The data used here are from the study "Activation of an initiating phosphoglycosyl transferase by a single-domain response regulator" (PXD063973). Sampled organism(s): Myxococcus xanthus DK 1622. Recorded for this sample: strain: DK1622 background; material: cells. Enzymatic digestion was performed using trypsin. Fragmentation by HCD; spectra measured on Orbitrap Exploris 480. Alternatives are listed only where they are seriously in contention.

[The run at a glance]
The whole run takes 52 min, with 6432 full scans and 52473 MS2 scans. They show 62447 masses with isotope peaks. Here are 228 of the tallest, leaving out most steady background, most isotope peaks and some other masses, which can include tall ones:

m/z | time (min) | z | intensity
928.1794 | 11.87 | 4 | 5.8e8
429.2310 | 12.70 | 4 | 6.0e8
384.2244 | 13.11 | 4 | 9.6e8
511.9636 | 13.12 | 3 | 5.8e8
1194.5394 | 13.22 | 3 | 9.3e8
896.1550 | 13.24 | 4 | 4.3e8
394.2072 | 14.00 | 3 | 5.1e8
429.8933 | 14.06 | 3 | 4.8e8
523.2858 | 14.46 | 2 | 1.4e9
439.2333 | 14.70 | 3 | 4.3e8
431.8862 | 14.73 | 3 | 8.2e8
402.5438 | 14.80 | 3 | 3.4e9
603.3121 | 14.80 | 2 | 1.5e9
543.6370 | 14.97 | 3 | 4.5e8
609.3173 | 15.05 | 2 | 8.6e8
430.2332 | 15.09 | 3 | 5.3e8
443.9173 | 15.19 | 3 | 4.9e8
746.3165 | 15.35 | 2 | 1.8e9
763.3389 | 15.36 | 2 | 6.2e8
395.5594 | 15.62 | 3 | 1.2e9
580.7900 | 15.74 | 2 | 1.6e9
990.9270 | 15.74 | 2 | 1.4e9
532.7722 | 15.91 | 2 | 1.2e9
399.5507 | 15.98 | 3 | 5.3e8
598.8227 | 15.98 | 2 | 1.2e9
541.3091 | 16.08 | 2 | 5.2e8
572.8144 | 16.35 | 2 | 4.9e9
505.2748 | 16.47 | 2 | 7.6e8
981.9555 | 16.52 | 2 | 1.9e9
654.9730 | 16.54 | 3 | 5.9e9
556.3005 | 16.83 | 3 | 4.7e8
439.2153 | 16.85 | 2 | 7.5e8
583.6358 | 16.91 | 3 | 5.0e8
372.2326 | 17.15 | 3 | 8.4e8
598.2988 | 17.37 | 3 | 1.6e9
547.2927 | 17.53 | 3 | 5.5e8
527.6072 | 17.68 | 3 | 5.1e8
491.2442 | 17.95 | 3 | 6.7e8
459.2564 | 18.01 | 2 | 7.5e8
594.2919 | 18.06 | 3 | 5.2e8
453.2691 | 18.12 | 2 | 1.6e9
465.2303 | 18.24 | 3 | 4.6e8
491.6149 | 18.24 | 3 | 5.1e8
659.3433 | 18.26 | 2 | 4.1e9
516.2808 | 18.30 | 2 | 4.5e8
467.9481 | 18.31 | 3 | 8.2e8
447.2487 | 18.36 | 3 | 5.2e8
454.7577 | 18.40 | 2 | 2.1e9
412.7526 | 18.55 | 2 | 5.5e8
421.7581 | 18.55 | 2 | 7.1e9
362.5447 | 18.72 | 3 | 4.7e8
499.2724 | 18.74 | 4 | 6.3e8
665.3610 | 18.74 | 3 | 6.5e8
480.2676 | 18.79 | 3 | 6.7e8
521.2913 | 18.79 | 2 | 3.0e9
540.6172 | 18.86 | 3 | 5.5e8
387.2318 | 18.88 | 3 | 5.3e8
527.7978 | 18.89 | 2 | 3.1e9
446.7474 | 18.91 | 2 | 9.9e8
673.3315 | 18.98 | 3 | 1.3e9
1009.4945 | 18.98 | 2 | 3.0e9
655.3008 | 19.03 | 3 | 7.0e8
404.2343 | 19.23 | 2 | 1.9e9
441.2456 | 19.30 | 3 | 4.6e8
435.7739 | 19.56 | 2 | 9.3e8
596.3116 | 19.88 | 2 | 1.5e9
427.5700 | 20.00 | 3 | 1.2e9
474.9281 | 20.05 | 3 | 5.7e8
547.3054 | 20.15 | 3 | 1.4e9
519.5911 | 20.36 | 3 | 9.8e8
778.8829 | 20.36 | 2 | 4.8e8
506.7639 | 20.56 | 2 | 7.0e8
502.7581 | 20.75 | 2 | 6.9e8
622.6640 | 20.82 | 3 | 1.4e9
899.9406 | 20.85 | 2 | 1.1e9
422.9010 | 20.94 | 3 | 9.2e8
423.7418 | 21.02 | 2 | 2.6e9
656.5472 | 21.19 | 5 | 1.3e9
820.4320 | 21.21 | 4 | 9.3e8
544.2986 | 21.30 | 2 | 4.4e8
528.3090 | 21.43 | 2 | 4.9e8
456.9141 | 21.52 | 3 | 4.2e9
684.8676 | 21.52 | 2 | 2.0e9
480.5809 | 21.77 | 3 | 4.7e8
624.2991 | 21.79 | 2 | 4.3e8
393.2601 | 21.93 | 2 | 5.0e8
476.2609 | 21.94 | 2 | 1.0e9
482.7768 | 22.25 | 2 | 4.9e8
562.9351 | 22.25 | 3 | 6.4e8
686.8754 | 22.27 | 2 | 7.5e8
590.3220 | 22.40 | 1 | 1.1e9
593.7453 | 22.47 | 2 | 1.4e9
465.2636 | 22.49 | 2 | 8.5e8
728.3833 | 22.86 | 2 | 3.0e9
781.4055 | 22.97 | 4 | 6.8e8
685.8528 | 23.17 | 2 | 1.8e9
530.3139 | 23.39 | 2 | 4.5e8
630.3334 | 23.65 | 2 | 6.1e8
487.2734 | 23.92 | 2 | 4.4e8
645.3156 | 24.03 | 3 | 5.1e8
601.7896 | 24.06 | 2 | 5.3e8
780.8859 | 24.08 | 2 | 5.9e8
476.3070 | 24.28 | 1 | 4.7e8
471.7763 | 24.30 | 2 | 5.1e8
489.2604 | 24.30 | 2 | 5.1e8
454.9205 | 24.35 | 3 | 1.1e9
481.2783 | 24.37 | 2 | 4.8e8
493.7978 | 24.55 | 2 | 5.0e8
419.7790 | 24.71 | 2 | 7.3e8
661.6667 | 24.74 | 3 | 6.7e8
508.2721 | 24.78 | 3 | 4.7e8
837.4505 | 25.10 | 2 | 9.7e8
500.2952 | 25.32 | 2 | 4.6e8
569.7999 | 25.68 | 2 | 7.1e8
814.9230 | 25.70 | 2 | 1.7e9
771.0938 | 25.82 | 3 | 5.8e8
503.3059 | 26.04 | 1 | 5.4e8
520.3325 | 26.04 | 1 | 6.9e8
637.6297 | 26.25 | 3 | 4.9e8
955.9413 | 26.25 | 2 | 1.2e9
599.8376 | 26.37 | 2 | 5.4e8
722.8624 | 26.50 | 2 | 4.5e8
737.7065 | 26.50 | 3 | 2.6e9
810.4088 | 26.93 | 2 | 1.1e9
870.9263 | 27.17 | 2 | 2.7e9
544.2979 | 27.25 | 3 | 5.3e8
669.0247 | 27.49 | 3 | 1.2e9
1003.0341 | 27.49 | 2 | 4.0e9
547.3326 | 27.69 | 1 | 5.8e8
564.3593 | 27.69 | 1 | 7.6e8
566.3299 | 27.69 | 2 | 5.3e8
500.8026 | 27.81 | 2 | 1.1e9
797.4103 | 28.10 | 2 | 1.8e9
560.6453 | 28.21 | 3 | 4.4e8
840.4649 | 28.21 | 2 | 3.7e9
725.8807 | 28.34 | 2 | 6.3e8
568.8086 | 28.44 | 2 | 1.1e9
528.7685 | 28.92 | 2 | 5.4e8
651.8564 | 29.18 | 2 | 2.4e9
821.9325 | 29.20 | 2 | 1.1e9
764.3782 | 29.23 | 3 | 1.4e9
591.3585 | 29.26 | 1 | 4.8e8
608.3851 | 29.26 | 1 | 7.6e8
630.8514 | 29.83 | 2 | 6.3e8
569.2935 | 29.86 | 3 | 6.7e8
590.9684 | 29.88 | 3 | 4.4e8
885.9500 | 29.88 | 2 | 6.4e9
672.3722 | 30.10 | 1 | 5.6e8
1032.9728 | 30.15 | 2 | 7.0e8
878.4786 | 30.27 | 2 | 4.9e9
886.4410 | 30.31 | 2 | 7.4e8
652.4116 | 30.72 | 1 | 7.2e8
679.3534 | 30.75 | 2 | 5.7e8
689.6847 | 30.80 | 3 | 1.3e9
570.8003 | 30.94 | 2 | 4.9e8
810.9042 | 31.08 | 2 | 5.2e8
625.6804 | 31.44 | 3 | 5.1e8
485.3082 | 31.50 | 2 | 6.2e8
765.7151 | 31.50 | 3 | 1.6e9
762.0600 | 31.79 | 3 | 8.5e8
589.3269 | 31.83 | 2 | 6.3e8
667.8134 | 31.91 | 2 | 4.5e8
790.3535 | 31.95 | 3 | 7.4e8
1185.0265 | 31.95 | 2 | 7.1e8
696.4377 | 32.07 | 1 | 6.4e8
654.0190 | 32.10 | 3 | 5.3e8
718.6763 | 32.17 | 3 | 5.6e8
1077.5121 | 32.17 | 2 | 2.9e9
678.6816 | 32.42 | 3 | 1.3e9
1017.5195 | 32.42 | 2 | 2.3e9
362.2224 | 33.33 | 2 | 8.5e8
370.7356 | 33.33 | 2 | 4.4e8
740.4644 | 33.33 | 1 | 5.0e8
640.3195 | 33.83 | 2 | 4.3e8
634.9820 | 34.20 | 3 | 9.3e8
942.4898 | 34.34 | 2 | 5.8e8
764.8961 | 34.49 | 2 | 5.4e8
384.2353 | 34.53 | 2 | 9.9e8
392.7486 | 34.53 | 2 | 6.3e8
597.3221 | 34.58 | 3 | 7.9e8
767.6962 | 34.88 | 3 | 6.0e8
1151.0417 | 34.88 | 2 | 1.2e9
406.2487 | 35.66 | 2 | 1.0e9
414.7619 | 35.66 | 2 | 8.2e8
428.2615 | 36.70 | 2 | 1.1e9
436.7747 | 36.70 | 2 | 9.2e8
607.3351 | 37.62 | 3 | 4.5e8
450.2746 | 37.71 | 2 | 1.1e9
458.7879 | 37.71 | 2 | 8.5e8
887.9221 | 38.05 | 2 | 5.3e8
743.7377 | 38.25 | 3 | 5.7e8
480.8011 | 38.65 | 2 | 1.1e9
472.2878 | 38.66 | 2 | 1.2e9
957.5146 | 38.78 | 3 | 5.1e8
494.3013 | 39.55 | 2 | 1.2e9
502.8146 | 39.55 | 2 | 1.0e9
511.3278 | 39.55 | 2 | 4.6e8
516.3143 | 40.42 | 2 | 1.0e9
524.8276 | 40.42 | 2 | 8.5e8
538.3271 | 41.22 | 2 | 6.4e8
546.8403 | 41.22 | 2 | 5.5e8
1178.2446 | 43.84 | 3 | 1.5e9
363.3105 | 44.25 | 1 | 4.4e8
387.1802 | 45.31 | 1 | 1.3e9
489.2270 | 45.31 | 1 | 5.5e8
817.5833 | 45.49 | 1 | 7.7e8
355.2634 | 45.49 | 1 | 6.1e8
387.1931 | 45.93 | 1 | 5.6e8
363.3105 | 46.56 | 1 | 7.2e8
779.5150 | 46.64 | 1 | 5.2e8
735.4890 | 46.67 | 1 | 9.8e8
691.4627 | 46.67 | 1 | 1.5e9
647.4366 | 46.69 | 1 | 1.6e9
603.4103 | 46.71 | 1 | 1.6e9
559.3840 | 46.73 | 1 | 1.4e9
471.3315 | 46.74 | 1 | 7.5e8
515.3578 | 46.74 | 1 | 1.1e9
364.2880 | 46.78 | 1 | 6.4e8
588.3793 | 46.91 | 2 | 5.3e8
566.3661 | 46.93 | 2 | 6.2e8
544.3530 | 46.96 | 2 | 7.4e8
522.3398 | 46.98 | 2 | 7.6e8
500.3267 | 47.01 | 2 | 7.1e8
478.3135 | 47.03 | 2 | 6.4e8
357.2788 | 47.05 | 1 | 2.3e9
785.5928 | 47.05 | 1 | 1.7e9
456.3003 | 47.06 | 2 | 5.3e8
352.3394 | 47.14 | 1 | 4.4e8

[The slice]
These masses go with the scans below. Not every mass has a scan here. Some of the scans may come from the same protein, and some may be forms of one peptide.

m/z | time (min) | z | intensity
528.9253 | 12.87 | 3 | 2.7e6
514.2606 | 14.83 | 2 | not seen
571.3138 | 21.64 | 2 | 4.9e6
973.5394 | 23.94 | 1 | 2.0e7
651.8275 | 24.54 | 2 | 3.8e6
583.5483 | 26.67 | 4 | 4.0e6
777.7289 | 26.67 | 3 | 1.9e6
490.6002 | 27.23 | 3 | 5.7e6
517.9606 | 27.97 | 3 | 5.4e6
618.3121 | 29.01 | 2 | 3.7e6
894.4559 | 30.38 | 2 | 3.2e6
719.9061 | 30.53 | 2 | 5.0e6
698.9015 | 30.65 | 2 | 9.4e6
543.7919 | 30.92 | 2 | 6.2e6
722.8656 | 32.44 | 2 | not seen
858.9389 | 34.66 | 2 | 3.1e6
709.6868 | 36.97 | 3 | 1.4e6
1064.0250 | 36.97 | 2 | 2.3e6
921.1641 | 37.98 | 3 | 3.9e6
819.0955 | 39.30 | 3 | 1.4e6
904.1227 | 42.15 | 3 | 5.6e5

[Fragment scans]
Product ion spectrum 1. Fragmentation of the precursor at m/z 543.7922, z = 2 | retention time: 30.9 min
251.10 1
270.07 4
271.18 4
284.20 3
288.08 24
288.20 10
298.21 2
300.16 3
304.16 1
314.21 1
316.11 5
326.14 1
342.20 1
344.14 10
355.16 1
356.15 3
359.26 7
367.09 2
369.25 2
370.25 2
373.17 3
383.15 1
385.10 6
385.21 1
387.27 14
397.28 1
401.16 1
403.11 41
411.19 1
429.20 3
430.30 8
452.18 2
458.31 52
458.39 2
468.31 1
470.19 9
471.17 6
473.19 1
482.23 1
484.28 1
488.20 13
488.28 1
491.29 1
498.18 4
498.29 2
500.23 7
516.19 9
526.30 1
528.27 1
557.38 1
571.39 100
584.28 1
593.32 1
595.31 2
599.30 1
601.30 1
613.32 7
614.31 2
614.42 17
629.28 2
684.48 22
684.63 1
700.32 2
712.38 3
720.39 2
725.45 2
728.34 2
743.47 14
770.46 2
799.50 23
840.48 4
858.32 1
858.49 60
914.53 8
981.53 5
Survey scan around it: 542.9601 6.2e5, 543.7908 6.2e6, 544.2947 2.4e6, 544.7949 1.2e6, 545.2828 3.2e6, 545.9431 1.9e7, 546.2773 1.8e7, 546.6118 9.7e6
Peptide call: DGDDILAVIR (99%)
Source protein: Polyketide synthase (MXAN_4527, Q1D3S8)
Peak labels: 270.07 -> b3-H2O | 271.18 -> y2-NH3 | 284.20 -> internal LAV | 288.08 -> b3 | 288.20 -> y2 | 298.21 -> internal ILA | 342.20 -> internal DIL | 370.25 -> y3-NH3 | 385.10 -> b4-H2O | 387.27 -> y3 | 397.28 -> internal ILAV | 401.16 -> internal GDDI | 403.11 -> b4 | 458.31 -> y4 | 488.20 -> a5 | 498.18 -> b5-H2O | 516.19 -> b5 | 571.39 -> y5 | 629.28 -> b6 | 684.48 -> y6 | 799.50 -> y7 | 914.53 -> y8
Probable co-eluting peptide: DLDEALALVK (2+), giving 344.14 -> b3 | 359.26 -> y3 | 430.30 -> y4 | 614.42 -> y6 | 728.34 -> b7 | 743.47 -> y7 | 858.49 -> y8

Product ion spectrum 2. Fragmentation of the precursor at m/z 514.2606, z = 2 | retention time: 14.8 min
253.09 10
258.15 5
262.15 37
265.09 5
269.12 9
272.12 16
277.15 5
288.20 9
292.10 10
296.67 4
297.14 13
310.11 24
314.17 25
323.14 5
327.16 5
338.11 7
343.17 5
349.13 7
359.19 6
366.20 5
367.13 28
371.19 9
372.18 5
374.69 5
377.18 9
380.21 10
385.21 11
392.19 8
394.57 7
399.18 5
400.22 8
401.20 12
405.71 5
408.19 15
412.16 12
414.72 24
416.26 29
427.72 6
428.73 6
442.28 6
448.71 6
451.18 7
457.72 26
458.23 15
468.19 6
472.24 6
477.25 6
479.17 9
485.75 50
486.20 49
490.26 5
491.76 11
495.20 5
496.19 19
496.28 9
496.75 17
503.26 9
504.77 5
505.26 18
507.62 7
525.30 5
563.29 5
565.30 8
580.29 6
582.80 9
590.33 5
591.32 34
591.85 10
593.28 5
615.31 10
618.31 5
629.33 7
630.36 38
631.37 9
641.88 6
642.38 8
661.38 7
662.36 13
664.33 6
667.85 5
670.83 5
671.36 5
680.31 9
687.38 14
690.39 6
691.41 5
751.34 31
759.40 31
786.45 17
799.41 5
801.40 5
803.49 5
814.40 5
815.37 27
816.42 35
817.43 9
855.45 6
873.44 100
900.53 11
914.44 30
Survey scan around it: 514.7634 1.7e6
Peptide call: GPGGEDVGALR (99%)
Source protein: Polyketide synthase (MXAN_4527, Q1D3S8)
Peak labels: 269.12 -> b4 | 272.12 -> internal DVG | 288.20 -> y2 | 380.21 -> y7²⁺ | 416.26 -> y4 | 485.75 -> y10²⁺ | 630.36 -> y6 | 759.40 -> y7 | 816.42 -> y8 | 873.44 -> y9

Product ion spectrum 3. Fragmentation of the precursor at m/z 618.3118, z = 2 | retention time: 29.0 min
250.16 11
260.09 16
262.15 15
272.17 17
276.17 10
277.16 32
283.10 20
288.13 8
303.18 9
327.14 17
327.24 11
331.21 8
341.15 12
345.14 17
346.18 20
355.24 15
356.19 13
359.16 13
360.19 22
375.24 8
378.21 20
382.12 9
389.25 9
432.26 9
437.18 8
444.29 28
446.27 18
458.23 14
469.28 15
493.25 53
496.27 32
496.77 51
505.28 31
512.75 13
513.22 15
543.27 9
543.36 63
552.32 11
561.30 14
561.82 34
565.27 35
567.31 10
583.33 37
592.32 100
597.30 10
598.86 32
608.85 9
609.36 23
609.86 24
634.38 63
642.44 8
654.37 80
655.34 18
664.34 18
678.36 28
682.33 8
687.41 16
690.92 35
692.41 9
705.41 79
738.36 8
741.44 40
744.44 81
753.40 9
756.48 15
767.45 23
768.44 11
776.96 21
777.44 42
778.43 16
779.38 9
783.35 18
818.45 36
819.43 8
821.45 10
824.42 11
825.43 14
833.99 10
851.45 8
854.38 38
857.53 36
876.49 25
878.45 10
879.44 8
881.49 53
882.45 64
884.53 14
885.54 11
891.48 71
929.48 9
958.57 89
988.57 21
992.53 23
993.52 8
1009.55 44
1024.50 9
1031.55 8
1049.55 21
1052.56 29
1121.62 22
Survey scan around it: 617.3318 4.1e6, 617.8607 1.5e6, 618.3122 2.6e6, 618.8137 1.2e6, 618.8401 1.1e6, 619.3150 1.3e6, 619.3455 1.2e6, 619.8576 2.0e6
Peptide call: GEGTWIVFGNR (99%)
Source protein: Polyketide synthase (MXAN_4527, Q1D3S8)
Peak labels: 345.14 -> b4 | 346.18 -> y3 | 493.25 -> y4 | 496.77 -> y8²⁺ | 592.32 -> y5 | 705.41 -> y6 | 891.48 -> y7 | 992.53 -> y8 | 1031.55 -> y9-H2O | 1049.55 -> y9

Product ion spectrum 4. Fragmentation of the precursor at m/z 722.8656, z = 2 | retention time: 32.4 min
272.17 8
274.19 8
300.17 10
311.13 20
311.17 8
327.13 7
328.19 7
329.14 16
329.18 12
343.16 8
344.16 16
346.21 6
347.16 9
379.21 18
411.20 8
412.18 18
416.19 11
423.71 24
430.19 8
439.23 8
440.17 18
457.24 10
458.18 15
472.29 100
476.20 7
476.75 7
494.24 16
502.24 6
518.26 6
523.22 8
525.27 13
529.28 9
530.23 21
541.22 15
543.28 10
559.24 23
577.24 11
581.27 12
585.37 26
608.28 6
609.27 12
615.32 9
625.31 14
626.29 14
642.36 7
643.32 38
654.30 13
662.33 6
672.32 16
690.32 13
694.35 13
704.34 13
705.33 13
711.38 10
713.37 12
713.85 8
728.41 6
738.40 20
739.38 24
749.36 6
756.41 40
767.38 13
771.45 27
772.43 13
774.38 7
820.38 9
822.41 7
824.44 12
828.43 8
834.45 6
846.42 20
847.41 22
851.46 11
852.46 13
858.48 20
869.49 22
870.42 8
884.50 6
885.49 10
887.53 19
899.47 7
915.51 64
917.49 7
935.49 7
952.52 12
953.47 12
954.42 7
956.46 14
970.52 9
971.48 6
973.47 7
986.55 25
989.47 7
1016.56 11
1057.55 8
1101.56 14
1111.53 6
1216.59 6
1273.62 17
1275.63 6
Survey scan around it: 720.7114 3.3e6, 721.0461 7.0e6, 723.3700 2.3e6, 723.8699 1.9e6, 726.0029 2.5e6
Peptide call: GLGDDAGSWLPSLR selected as M+1 (99%)
Source protein: Polyketide synthase (MXAN_4527, Q1D3S8)
Peak labels: 343.16 -> b4 | 458.18 -> b5 | 472.29 -> y4 | 585.37 -> y5 | 713.37 -> precursor-H2O²⁺ | 713.85 -> precursor-NH3²⁺ | 771.45 -> y6 | 858.48 -> y7 | 915.51 -> y8 | 954.42 -> b10-H2O | 986.55 -> y9 | 1101.56 -> y10 | 1216.59 -> y11 | 1273.62 -> y12

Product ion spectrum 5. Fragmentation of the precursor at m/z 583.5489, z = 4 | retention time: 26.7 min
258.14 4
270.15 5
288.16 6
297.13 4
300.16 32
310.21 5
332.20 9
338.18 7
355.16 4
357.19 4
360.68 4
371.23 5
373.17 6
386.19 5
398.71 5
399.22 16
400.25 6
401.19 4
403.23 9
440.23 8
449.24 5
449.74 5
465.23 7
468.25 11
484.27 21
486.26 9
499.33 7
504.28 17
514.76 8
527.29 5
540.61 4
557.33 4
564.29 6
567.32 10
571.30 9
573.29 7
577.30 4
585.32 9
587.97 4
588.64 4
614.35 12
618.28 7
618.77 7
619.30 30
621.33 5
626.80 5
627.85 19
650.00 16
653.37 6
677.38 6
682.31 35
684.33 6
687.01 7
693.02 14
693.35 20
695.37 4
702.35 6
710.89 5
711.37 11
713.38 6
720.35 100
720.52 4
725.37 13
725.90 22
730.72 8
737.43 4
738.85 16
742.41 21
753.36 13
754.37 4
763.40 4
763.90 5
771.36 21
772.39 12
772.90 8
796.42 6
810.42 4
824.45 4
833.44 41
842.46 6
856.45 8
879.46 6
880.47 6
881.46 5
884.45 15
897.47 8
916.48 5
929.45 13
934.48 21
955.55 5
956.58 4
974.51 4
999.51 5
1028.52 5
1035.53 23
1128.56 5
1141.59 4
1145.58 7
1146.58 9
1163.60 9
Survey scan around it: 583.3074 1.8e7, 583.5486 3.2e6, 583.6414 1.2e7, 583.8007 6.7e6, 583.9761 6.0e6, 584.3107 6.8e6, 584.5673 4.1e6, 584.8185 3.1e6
Peptide call: SIHPDNAEHYAQLLQDVGPVK (90%)
Source protein: Polyketide synthase (MXAN_4527, Q1D3S8)
Peak labels: 338.18 -> b3 | 400.25 -> y4 | 499.33 -> y5 | 614.35 -> y6 | 618.28 -> b11²⁺ | 682.31 -> b12²⁺ | 725.37 -> y7-NH3 | 738.85 -> b13²⁺ | 742.41 -> y7
Probable co-eluting peptide: SVGELVQTTITDTAGQK (3+), giving 332.20 -> y3 | 373.17 -> b4 | 403.23 -> y4 | 486.26 -> b5 | 504.28 -> y5 | 619.30 -> y6 | 713.38 -> b7 | 720.35 -> y7 | 833.44 -> y8 | 934.48 -> y9 | 1035.53 -> y10 | 1163.60 -> y11

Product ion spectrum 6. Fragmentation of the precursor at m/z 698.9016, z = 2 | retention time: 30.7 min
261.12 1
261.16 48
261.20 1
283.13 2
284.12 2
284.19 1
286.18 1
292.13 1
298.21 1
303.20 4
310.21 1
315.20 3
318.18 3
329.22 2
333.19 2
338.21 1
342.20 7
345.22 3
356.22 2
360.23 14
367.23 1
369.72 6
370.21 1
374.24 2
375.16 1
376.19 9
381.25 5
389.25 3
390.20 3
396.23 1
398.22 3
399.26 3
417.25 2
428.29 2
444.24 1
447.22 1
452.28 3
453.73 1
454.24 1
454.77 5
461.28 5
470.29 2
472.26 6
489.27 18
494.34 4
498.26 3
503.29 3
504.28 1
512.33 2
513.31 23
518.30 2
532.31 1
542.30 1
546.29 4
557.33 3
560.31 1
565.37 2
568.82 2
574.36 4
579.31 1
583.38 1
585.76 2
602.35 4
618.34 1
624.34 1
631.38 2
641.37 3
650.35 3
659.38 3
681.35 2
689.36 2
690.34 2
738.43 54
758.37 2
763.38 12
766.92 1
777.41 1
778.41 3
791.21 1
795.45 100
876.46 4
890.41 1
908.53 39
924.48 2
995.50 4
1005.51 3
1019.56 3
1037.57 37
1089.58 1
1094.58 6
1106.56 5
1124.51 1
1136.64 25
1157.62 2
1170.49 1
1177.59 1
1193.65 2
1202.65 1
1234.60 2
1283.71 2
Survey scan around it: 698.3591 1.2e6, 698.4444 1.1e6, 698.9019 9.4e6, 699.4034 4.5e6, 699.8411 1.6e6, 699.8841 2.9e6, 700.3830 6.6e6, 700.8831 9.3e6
Peptide call: LFVELGPQPALGR (99%)
Source protein: Polyketide synthase (MXAN_4527, Q1D3S8)
Peak labels: 261.16 -> b2 | 342.20 -> internal VEL | 345.22 -> y3 | 360.23 -> b3 | 369.72 -> y7²⁺ | 376.19 -> internal FVE | 396.23 -> internal LGPQ | 398.22 -> y8²⁺ | 454.77 -> y9²⁺ | 461.28 -> a4 | 489.27 -> b4 | 513.31 -> y5 | 560.31 -> y11-NH3²⁺ | 568.82 -> y11²⁺ | 574.36 -> a5 | 602.35 -> b5 | 624.34 -> y6-NH3 | 631.38 -> a6 | 641.37 -> y6 | 659.38 -> b6 | 738.43 -> y7 | 778.41 -> y8-NH3 | 795.45 -> y8 | 908.53 -> y9 | 1019.56 -> y10-H2O | 1037.57 -> y10 | 1136.64 -> y11 | 1283.71 -> y12
Probable co-eluting peptide: IQPLLEQFDPAK (2+), giving 315.20 -> y3 | 452.28 -> b4 | 565.37 -> b5 | 1157.62 -> y10

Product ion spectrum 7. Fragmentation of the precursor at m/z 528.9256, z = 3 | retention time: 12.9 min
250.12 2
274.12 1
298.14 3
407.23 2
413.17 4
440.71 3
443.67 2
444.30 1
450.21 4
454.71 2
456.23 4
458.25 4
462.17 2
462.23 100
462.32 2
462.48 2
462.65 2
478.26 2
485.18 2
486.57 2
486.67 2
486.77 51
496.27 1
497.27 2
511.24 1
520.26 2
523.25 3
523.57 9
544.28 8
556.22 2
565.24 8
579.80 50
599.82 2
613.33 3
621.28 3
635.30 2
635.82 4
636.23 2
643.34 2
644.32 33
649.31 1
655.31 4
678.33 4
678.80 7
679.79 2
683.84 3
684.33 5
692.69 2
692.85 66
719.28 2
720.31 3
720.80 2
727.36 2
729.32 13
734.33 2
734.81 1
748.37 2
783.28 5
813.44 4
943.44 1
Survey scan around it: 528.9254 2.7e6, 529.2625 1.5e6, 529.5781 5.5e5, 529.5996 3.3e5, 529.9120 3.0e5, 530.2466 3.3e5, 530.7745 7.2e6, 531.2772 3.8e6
Peptide call: AEPEADGPSASELRR (99%)
Source protein: Polyketide synthase (MXAN_4527, Q1D3S8)
Peak labels: 298.14 -> b3 | 413.17 -> internal PEAD | 444.30 -> y3 | 458.25 -> y8²⁺ | 462.23 -> y13³⁺ | 486.77 -> y9²⁺ | 523.25 -> precursor-NH3³⁺ | 544.28 -> y10²⁺ | 579.80 -> y11²⁺ | 644.32 -> y12²⁺ | 683.84 -> y13-H2O²⁺ | 684.33 -> y13-NH3²⁺ | 692.85 -> y13²⁺

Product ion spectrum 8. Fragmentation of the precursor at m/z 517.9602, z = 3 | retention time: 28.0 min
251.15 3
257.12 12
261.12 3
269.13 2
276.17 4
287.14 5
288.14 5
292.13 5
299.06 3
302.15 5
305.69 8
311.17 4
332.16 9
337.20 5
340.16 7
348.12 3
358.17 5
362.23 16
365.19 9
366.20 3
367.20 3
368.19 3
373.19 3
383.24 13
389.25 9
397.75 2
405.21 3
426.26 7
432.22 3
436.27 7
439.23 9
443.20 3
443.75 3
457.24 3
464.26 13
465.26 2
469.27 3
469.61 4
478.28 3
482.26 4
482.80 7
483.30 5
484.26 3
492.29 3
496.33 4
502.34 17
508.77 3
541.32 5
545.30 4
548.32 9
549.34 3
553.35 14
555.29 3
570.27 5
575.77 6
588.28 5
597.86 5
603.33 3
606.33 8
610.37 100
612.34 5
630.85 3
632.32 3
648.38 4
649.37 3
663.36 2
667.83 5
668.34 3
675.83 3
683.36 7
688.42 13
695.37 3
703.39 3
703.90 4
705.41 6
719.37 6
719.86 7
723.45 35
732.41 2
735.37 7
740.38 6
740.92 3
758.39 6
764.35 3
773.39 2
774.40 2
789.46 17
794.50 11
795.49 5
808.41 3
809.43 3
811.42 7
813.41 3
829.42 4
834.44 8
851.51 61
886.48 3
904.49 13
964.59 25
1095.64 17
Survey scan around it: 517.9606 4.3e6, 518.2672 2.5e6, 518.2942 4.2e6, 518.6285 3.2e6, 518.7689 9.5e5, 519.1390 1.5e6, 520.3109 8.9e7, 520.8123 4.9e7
Peptide call: AGQTVMLGALGGLHVK (99%)
Source protein: Polyketide synthase (MXAN_4527, Q1D3S8)
Peak labels: 251.15 -> internal LH | 257.12 -> b3 | 302.15 -> internal MLG | 305.69 -> y6²⁺ | 332.16 -> internal TVM | 340.16 -> b4-H2O | 358.17 -> b4 | 362.23 -> y7²⁺ | 373.19 -> internal MLGA | 383.24 -> y3 | 397.75 -> y8²⁺ | 426.26 -> y9²⁺ | 439.23 -> b5-H2O | 457.24 -> b5 | 482.80 -> y10²⁺ | 496.33 -> y4 | 548.32 -> y11²⁺ | 553.35 -> y5 | 570.27 -> b6-H2O | 588.28 -> b6 | 597.86 -> y12²⁺ | 610.37 -> y6 | 648.38 -> y13²⁺ | 683.36 -> b7-H2O | 703.39 -> b15²⁺ | 703.90 -> y14-NH3²⁺ | 723.45 -> y7 | 732.41 -> y15-NH3²⁺ | 740.38 -> b8-H2O | 740.92 -> y15²⁺ | 758.39 -> b8 | 794.50 -> y8 | 811.42 -> b9-H2O | 829.42 -> b9 | 851.51 -> y9 | 964.59 -> y10 | 1095.64 -> y11

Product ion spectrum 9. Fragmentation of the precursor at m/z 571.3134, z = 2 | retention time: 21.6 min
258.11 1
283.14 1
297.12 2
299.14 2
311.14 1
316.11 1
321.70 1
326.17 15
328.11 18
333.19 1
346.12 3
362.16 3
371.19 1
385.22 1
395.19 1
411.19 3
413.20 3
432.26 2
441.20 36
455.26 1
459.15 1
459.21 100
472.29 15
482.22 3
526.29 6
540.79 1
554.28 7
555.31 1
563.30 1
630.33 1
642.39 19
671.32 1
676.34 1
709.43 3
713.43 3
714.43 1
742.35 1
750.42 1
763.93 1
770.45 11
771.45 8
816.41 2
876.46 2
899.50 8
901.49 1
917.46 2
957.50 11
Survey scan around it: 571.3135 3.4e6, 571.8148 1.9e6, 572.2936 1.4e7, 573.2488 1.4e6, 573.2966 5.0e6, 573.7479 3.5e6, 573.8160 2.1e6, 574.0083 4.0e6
Peptide call: ELEGAAVPSLR (99%)
Source protein: Polyketide synthase (MXAN_4527, Q1D3S8)
Peak labels: 258.11 -> internal EGA | 321.70 -> y6²⁺ | 371.19 -> internal LEGA | 411.19 -> b4-H2O | 455.26 -> y4-NH3 | 472.29 -> y4 | 482.22 -> b5-H2O | 642.39 -> y6 | 713.43 -> y7 | 770.45 -> y8 | 899.50 -> y9

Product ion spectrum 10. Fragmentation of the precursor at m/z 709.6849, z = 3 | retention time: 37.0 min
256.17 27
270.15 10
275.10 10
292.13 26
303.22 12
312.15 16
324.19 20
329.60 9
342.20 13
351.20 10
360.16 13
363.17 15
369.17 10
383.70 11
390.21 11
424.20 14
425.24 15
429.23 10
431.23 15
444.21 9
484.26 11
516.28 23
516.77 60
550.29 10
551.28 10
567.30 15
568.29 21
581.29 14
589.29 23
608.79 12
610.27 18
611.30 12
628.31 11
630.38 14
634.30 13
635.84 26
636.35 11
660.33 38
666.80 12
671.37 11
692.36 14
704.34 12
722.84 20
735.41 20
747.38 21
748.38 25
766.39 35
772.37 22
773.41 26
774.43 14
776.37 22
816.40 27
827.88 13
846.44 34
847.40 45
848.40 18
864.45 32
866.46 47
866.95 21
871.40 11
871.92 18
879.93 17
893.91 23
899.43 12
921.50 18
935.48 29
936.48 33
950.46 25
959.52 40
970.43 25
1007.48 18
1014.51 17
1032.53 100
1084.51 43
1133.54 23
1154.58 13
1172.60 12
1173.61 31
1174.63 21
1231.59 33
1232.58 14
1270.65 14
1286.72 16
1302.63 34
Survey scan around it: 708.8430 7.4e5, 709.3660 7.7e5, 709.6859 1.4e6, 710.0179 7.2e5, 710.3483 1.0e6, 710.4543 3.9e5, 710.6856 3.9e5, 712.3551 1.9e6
Peptide call: YQAQGVEAFTPAEALEAFGK (99%)
Source protein: Polyketide synthase (MXAN_4527, Q1D3S8)
Peak labels: 270.15 -> internal TPA | 275.10 -> b2-NH3 | 292.13 -> b2 | 351.20 -> y3 | 363.17 -> b3 | 516.77 -> y10²⁺ | 551.28 -> y5 | 567.30 -> y11²⁺ | 611.30 -> internal PAEALE | 735.41 -> y7 | 776.37 -> b7 | 846.44 -> y8-H2O | 847.40 -> b8 | 864.45 -> y8 | 935.48 -> y9 | 936.48 -> y9 M+1 | 1014.51 -> y10-H2O | 1032.53 -> y10

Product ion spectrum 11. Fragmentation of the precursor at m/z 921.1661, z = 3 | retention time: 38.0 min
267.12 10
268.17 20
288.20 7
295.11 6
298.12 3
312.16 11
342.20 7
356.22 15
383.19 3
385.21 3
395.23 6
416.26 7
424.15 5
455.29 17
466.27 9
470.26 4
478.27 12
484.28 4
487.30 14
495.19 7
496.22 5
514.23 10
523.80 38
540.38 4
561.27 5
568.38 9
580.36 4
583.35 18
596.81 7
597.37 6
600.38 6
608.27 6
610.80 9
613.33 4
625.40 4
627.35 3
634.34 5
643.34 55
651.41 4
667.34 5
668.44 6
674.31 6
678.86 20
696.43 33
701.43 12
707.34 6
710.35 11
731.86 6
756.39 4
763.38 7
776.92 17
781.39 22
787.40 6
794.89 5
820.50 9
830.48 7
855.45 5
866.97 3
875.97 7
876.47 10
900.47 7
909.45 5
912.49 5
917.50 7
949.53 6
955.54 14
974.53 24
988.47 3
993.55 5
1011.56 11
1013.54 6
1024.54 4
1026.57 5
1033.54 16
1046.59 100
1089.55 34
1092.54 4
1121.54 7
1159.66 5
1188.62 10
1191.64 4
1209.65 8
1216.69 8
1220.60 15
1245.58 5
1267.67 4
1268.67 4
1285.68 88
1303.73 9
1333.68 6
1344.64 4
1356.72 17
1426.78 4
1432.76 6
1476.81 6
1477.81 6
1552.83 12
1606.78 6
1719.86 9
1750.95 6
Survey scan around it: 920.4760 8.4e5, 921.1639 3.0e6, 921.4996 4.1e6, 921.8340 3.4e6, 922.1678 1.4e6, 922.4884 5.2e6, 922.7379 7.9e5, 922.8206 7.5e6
Peptide call: LLEVLGAPSMPTPVAPVDGSETLAQLR (99%)
Source protein: Polyketide synthase (MXAN_4527, Q1D3S8)
Peak labels: 268.17 -> internal PVA | 288.20 -> y2 | 312.16 -> internal PVD | 342.20 -> internal LEV | 356.22 -> b3 | 383.19 -> internal APVD | 395.23 -> internal PTPV | 416.26 -> y3 | 455.29 -> b4 | 466.27 -> internal PTPVA | 487.30 -> y4 | 514.23 -> internal PSMPT | 540.38 -> a5 | 568.38 -> b5 | 600.38 -> y5 | 634.34 -> y12-H2O²⁺ | 643.34 -> y12²⁺ | 668.44 -> a7 | 678.86 -> y13²⁺ | 696.43 -> b7 | 701.43 -> y6 | 776.92 -> y15²⁺ | 830.48 -> y7 | 866.97 -> y17-H2O²⁺ | 875.97 -> y17²⁺ | 876.47 -> y17²⁺ M+1 | 900.47 -> y8-NH3 | 917.50 -> y8 | 974.53 -> y9 | 993.55 -> b10-H2O | 1011.56 -> b10 | 1024.54 -> y20-H2O²⁺ | 1033.54 -> y20²⁺ | 1089.55 -> y10 | 1188.62 -> y11 | 1191.64 -> b12-H2O | 1209.65 -> b12 | 1267.67 -> y12-H2O | 1268.67 -> y12-H2O M+1 | 1285.68 -> y12 | 1356.72 -> y13 | 1476.81 -> b15 | 1477.81 -> b15 M+1 | 1552.83 -> y15 | 1750.95 -> y17

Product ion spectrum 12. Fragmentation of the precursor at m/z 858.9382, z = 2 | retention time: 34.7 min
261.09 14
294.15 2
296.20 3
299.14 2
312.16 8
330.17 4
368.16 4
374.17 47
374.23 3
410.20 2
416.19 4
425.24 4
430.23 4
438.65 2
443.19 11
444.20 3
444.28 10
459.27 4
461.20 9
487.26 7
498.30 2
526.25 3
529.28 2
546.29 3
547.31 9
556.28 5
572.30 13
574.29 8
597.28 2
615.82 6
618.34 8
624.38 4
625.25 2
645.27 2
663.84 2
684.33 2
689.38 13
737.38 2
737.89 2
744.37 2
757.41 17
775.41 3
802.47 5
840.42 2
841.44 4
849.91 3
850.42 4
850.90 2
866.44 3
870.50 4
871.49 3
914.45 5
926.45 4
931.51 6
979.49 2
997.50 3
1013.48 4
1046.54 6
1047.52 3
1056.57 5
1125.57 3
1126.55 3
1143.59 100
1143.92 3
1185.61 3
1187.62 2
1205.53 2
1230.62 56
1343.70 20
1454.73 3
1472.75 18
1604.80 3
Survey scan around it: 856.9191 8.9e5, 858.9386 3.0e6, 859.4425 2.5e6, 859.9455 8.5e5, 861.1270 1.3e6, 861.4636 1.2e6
Peptide call: IMELSPDELAASLEAK (99%)
Source protein: Polyketide synthase (MXAN_4527, Q1D3S8)
Peak labels: 261.09 -> internal ME | 330.17 -> y3-NH3 | 374.17 -> b3 | 459.27 -> a4 | 487.26 -> b4 | 526.25 -> internal PDELA | 547.31 -> y5 | 556.28 -> b5-H2O | 572.30 -> y11²⁺ | 574.29 -> b5 | 615.82 -> y12²⁺ | 618.34 -> y6 | 663.84 -> y13-NH3²⁺ | 689.38 -> y7 | 802.47 -> y8 | 850.42 -> precursor-NH3²⁺ | 931.51 -> y9 | 1046.54 -> y10 | 1125.57 -> y11-H2O | 1126.55 -> y11-NH3 | 1143.59 -> y11 | 1230.62 -> y12 | 1343.70 -> y13 | 1454.73 -> y14-H2O | 1472.75 -> y14
Probable co-eluting peptide: GFYYEWLPTDPSIK (2+), giving 368.16 -> b3 | 444.28 -> y4 | 757.41 -> y7 | 1056.57 -> y9 | 1185.61 -> y10

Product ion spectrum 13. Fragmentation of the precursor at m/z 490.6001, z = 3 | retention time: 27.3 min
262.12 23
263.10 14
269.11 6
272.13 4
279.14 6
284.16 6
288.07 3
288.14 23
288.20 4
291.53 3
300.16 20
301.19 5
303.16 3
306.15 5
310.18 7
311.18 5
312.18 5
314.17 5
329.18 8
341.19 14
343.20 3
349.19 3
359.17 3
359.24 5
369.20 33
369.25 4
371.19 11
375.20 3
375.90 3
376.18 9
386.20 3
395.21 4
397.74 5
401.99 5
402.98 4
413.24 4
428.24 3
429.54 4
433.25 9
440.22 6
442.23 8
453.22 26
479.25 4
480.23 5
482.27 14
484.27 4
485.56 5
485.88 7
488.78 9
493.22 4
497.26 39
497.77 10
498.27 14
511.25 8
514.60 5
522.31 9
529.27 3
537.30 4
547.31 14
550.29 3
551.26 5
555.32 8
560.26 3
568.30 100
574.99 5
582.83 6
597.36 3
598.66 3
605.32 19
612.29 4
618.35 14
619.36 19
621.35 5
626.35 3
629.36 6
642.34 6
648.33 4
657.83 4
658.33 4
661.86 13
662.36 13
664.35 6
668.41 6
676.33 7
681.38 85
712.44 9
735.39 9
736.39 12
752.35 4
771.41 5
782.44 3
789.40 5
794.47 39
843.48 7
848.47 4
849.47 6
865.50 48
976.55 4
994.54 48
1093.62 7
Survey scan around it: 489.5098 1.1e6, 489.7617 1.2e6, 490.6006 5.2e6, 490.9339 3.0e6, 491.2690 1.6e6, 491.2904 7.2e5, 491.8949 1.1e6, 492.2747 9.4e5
Peptide call: FSAAVEALLAQGHR (99%)
Source protein: Polyketide synthase (MXAN_4527, Q1D3S8)
Peak labels: 288.14 -> b3-H2O | 300.16 -> internal AVE | 306.15 -> b3 | 312.18 -> y2 | 314.17 -> internal EAL | 329.18 -> internal SAAV | 341.19 -> y6²⁺ | 359.17 -> b4-H2O | 369.20 -> y3 | 369.25 -> internal ALLA | 371.19 -> internal AAVE | 397.74 -> y7²⁺ | 413.24 -> internal VEAL | 433.25 -> y8²⁺ | 479.25 -> y4-H2O | 480.23 -> y4-NH3 | 488.78 -> y9-H2O²⁺ | 497.26 -> y4 | 497.77 -> y9²⁺ | 547.31 -> y10²⁺ | 551.26 -> y5-NH3 | 568.30 -> y5 | 582.83 -> y11²⁺ | 618.35 -> y12²⁺ | 661.86 -> y13²⁺ | 662.36 -> y13²⁺ M+1 | 664.35 -> y6-NH3 | 676.33 -> b7 | 681.38 -> y6 | 771.41 -> b8-H2O | 789.40 -> b8 | 794.47 -> y7 | 848.47 -> y8-NH3 | 865.50 -> y8 | 976.55 -> y9-H2O | 994.54 -> y9 | 1093.62 -> y10

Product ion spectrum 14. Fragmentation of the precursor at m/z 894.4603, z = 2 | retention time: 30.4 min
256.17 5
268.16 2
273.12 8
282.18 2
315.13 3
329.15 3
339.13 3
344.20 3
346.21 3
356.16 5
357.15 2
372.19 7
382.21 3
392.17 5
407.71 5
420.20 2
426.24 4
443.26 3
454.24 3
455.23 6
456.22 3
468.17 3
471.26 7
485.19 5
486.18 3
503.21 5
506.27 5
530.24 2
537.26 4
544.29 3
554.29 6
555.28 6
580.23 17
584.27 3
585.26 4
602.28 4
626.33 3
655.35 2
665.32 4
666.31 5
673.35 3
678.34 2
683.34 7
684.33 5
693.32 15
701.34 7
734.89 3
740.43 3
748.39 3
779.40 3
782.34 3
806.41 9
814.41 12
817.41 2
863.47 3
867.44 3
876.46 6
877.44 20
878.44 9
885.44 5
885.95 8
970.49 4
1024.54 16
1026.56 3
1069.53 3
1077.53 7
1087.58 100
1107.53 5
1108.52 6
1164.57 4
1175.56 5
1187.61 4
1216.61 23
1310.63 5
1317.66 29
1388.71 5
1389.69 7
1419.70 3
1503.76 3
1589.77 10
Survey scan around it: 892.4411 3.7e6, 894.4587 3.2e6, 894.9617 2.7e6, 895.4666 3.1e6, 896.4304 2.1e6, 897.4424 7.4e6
Peptide call: VVSNATEPIAIIGMGC[Carbamidomethyl]R (99%)
Source protein: Polyketide synthase (MXAN_4527, Q1D3S8)
Peak labels: 268.16 -> b3-H2O | 273.12 -> internal SNA | 372.19 -> internal VSNA | 382.21 -> b4-H2O | 392.17 -> y3 | 443.26 -> a5 | 471.26 -> b5 | 544.29 -> y10²⁺ | 554.29 -> b6-H2O | 580.23 -> y5 | 673.35 -> a7 | 683.34 -> b7-H2O | 693.32 -> y6 | 701.34 -> b7 | 806.41 -> y7 | 877.44 -> y8 | 885.95 -> precursor-NH3²⁺ | 1087.58 -> y10 | 1216.61 -> y11 | 1317.66 -> y12 | 1388.71 -> y13 | 1589.77 -> y15

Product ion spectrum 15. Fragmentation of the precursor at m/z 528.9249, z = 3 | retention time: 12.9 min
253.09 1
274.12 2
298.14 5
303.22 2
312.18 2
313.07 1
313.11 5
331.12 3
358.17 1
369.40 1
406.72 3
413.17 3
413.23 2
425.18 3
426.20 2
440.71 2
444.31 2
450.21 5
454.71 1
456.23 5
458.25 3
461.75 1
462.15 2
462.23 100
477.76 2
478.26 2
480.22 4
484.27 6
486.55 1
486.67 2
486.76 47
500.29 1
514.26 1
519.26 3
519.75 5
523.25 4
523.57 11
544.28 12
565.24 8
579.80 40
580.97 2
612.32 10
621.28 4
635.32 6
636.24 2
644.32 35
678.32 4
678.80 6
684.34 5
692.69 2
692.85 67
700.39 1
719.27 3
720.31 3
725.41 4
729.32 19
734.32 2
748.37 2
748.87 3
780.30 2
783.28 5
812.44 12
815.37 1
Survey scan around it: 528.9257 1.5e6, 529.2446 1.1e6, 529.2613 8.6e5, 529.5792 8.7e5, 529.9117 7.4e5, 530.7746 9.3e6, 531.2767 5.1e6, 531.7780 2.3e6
Same precursor as scan 7 and at about the same time. Shared peaks include that scan's y3, y8²⁺, y9²⁺, y10²⁺, y11²⁺, y12²⁺, y13²⁺ and y13³⁺.
Peptide call: AEPEADGPSASELRR (99%)
Source protein: Polyketide synthase (MXAN_4527, Q1D3S8)
Peak labels: 298.14 -> b3 | 413.17 -> internal PEAD | 444.31 -> y3 | 458.25 -> y8²⁺ | 462.23 -> y13³⁺ | 477.76 -> y9-H2O²⁺ | 486.76 -> y9²⁺ | 523.25 -> precursor-NH3³⁺ | 544.28 -> y10²⁺ | 579.80 -> y11²⁺ | 635.32 -> y12-H2O²⁺ | 644.32 -> y12²⁺ | 684.34 -> y13-NH3²⁺ | 692.85 -> y13²⁺ | 748.37 -> y14-H2O²⁺ | 748.87 -> y14-H2O²⁺ M+1

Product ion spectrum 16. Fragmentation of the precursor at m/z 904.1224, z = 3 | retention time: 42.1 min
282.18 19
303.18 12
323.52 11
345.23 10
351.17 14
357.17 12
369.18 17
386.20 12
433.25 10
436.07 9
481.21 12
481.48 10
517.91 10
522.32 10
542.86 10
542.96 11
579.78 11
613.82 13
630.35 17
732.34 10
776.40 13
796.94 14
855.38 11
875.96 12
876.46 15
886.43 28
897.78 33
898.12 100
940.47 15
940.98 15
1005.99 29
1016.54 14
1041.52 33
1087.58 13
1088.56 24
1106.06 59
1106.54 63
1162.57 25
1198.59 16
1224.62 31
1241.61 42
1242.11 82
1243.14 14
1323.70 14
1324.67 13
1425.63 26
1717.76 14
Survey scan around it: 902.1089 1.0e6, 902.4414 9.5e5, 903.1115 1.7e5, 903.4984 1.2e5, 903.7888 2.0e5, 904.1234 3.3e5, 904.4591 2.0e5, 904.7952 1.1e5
Peptide call: QVSAIEAMEAEGAVVHALSADVADVAR selected as M+1 (99%)
Source protein: Polyketide synthase (MXAN_4527, Q1D3S8)
Peak labels: 345.23 -> y3 | 369.18 -> b4-NH3 | 386.20 -> b4 | 630.35 -> y6 | 875.96 -> y18²⁺ | 876.46 -> y18²⁺ M+1 | 886.43 -> y9-NH3 | 897.78 -> precursor-H2O³⁺ | 898.12 -> precursor-NH3³⁺ | 940.47 -> y19²⁺ | 1005.99 -> y20²⁺ | 1016.54 -> y10 | 1041.52 -> y21²⁺ | 1087.58 -> y11 | 1106.06 -> y22²⁺ | 1162.57 -> y23²⁺ | 1224.62 -> y12 | 1241.61 -> y25²⁺ | 1242.11 -> y25²⁺ M+1 | 1323.70 -> y13

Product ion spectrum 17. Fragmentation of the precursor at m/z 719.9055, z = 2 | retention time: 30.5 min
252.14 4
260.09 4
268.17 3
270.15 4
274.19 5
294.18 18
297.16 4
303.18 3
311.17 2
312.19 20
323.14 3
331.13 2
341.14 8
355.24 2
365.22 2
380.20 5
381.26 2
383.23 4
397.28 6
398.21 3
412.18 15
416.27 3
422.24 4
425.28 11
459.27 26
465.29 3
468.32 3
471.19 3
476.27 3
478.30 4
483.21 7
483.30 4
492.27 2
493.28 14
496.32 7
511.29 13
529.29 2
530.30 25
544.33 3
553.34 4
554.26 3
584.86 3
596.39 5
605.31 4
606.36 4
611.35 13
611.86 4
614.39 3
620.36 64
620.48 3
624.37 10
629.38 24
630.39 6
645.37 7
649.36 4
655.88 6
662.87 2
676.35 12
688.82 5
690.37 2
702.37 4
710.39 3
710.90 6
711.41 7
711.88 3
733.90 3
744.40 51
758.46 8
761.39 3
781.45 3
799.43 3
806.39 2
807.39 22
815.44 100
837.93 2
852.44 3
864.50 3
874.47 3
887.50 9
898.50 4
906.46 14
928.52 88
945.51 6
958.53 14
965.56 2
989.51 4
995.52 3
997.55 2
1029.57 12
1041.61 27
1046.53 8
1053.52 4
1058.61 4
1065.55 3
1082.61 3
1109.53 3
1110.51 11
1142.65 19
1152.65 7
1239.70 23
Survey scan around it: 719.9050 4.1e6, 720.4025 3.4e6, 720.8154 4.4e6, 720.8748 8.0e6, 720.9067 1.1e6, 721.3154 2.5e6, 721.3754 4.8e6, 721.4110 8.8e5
Peptide call: GAAPTLLADVAGQVR (99%)
Source protein: Polyketide synthase (MXAN_4527, Q1D3S8)
Peak labels: 252.14 -> internal APT-H2O | 270.15 -> internal APT | 274.19 -> y2 | 294.18 -> internal PTL-H2O | 297.16 -> b4 | 312.19 -> internal PTL | 380.20 -> b5-H2O | 398.21 -> b5 | 425.28 -> internal PTLL | 459.27 -> y4 | 483.30 -> a6 | 493.28 -> b6-H2O | 511.29 -> b6 | 530.30 -> y5 | 606.36 -> b7-H2O | 611.35 -> y12-H2O²⁺ | 620.36 -> y12²⁺ | 624.37 -> b7 | 629.38 -> y6 | 655.88 -> y13²⁺ | 710.90 -> precursor-H2O²⁺ | 744.40 -> y7 | 815.44 -> y8 | 928.52 -> y9 | 1041.61 -> y10 | 1142.65 -> y11 | 1239.70 -> y12
Probable co-eluting peptide: GSDAGM[Oxidation]VMAELMGR (2+), giving 260.09 -> b3 | 476.27 -> y4 | 605.31 -> y5 | 676.35 -> y6 | 807.39 -> y7 | 906.46 -> y8 | 1110.51 -> y10

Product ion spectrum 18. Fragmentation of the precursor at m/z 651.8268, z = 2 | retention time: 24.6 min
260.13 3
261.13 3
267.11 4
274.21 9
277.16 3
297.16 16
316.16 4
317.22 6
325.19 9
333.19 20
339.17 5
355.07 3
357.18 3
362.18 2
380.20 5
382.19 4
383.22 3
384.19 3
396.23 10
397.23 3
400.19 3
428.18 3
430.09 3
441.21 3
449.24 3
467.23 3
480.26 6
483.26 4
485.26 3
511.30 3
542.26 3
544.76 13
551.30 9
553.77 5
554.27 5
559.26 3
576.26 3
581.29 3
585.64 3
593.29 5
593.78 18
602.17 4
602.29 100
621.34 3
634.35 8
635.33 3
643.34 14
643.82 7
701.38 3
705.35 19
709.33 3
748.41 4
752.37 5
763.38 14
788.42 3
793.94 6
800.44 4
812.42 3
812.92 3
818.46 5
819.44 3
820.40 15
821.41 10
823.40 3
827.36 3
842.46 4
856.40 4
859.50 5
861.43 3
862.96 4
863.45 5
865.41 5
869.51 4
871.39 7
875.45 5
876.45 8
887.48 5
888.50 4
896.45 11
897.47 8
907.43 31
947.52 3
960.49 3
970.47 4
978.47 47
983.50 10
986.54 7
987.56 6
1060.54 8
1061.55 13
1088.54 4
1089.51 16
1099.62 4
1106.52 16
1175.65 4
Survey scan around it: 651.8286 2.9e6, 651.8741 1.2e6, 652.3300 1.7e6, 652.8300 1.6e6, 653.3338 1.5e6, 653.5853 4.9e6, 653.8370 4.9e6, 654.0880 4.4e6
Peptide call: VPQASGPDAFWK (99%)
Source protein: Polyketide synthase (MXAN_4527, Q1D3S8)
Peak labels: 297.16 -> internal PQA | 316.16 -> y2-NH3 | 325.19 -> b3 | 333.19 -> y2 | 382.19 -> y6²⁺ | 384.19 -> internal PQAS | 396.23 -> b4 | 480.26 -> y3 | 483.26 -> b5 | 544.76 -> y10-H2O²⁺ | 551.30 -> y4 | 553.77 -> y10²⁺ | 554.27 -> y10²⁺ M+1 | 593.29 -> y11-H2O²⁺ | 593.78 -> y11-NH3²⁺ | 602.29 -> y11²⁺ | 752.37 -> b8 | 763.38 -> y6 | 820.40 -> y7 | 823.40 -> b9 | 907.43 -> y8 | 970.47 -> b10 | 978.47 -> y9 | 1089.51 -> y10-NH3 | 1106.52 -> y10
Probable co-eluting peptide: KLNEIAMSVIGK (2+), giving 317.22 -> y3 | 800.44 -> b7 | 947.52 -> y9 | 986.54 -> b9 | 1099.62 -> b10

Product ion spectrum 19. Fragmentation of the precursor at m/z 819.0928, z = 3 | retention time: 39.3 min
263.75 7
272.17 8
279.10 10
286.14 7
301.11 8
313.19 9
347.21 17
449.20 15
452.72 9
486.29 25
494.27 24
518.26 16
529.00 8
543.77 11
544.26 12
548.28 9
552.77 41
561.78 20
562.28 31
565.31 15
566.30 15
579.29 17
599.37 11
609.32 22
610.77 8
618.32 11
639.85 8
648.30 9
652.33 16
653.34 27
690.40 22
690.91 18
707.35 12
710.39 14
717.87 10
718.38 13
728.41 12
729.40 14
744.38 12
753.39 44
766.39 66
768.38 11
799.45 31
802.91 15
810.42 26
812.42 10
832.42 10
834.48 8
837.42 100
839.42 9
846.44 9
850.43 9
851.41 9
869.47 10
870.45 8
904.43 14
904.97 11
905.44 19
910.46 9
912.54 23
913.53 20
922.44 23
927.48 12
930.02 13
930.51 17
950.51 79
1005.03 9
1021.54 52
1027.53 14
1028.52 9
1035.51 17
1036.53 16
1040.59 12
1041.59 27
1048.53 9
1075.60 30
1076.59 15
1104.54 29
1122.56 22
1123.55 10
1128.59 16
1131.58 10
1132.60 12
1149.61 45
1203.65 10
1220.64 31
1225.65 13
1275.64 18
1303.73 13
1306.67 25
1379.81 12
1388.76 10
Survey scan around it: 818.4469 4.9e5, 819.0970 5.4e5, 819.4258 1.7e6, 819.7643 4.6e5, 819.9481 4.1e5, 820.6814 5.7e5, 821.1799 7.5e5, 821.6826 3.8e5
Peptide call: EAHQLGAGSALSLAQALANSAFTAR (99%)
Source protein: Polyketide synthase (MXAN_4527, Q1D3S8)
Peak labels: 313.19 -> internal LAQ | 347.21 -> y3 | 452.72 -> b10-H2O²⁺ | 494.27 -> y4 | 518.26 -> b11²⁺ | 548.28 -> y5-NH3 | 552.77 -> b12-H2O²⁺ | 561.78 -> b12²⁺ | 565.31 -> y5 | 566.30 -> y11-H2O²⁺ | 579.29 -> b5 | 609.32 -> b13-H2O²⁺ | 618.32 -> b13²⁺ | 652.33 -> y6 | 707.35 -> b7 | 717.87 -> b15²⁺ | 718.38 -> b15²⁺ M+1 | 744.38 -> b16-H2O²⁺ | 753.39 -> b16²⁺ | 766.39 -> y7 | 837.42 -> y8 | 846.44 -> y17²⁺ | 851.41 -> b9 | 904.43 -> b10-H2O | 922.44 -> b10 | 950.51 -> y9 | 1021.54 -> y10 | 1035.51 -> b11 | 1104.54 -> b12-H2O | 1122.56 -> b12 | 1131.58 -> y11-H2O | 1149.61 -> y11 | 1220.64 -> y12 | 1306.67 -> b14
Probable co-eluting peptide: GLYDLYLAELPELK (2+), giving 449.20 -> b4 | 562.28 -> b5 | 599.37 -> y5 | 799.45 -> y7 | 912.54 -> y8 | 1075.60 -> y9

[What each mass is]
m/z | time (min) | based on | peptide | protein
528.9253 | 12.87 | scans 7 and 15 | AEPEADGPSASELRR | Polyketide synthase (Q1D3S8)
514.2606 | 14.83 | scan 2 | GPGGEDVGALR | Polyketide synthase (Q1D3S8)
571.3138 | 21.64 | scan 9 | ELEGAAVPSLR | Polyketide synthase (Q1D3S8)
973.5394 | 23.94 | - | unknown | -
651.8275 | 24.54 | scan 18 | VPQASGPDAFWK | Polyketide synthase (Q1D3S8)
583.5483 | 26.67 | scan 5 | SIHPDNAEHYAQLLQDVGPVK | Polyketide synthase (Q1D3S8)
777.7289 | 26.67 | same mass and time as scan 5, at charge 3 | SIHPDNAEHYAQLLQDVGPVK | Polyketide synthase (Q1D3S8)
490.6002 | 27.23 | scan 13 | FSAAVEALLAQGHR | Polyketide synthase (Q1D3S8)
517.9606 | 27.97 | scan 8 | AGQTVMLGALGGLHVK | Polyketide synthase (Q1D3S8)
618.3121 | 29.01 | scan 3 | GEGTWIVFGNR | Polyketide synthase (Q1D3S8)
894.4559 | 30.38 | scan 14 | VVSNATEPIAIIGMGC[Carbamidomethyl]R | Polyketide synthase (Q1D3S8)
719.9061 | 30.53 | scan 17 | GAAPTLLADVAGQVR | Polyketide synthase (Q1D3S8)
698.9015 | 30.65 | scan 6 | LFVELGPQPALGR | Polyketide synthase (Q1D3S8)
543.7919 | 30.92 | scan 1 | DGDDILAVIR | Polyketide synthase (Q1D3S8)
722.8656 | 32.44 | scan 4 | GLGDDAGSWLPSLR selected as M+1 | Polyketide synthase (Q1D3S8)
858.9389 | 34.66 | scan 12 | IMELSPDELAASLEAK | Polyketide synthase (Q1D3S8)
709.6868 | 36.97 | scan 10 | YQAQGVEAFTPAEALEAFGK | Polyketide synthase (Q1D3S8)
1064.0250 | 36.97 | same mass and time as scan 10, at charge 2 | YQAQGVEAFTPAEALEAFGK | Polyketide synthase (Q1D3S8)
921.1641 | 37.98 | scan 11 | LLEVLGAPSMPTPVAPVDGSETLAQLR | Polyketide synthase (Q1D3S8)
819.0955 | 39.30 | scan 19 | EAHQLGAGSALSLAQALANSAFTAR | Polyketide synthase (Q1D3S8)
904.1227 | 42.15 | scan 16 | QVSAIEAMEAEGAVVHALSADVADVAR selected as M+1 | Polyketide synthase (Q1D3S8)

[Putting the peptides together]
- Scans 1, 2, 3, 4, 5, 6, 7, 8, 9, 10, 11, 12, 13, 14, 15, 16, 17, 18 and 19: 18 peptides of Polyketide synthase (MXAN_4527, Q1D3S8). These scans cover residues 2620-2646, 2656-2666, 2670-2685, 2765-2775, 2811-2831, 3033-3059, 3234-3260, 3358-3386, 3617-3626, 4173-4186, 4648-4683, 4973-4992, 5018-5047 and 5158-5173 of its 5182 residues.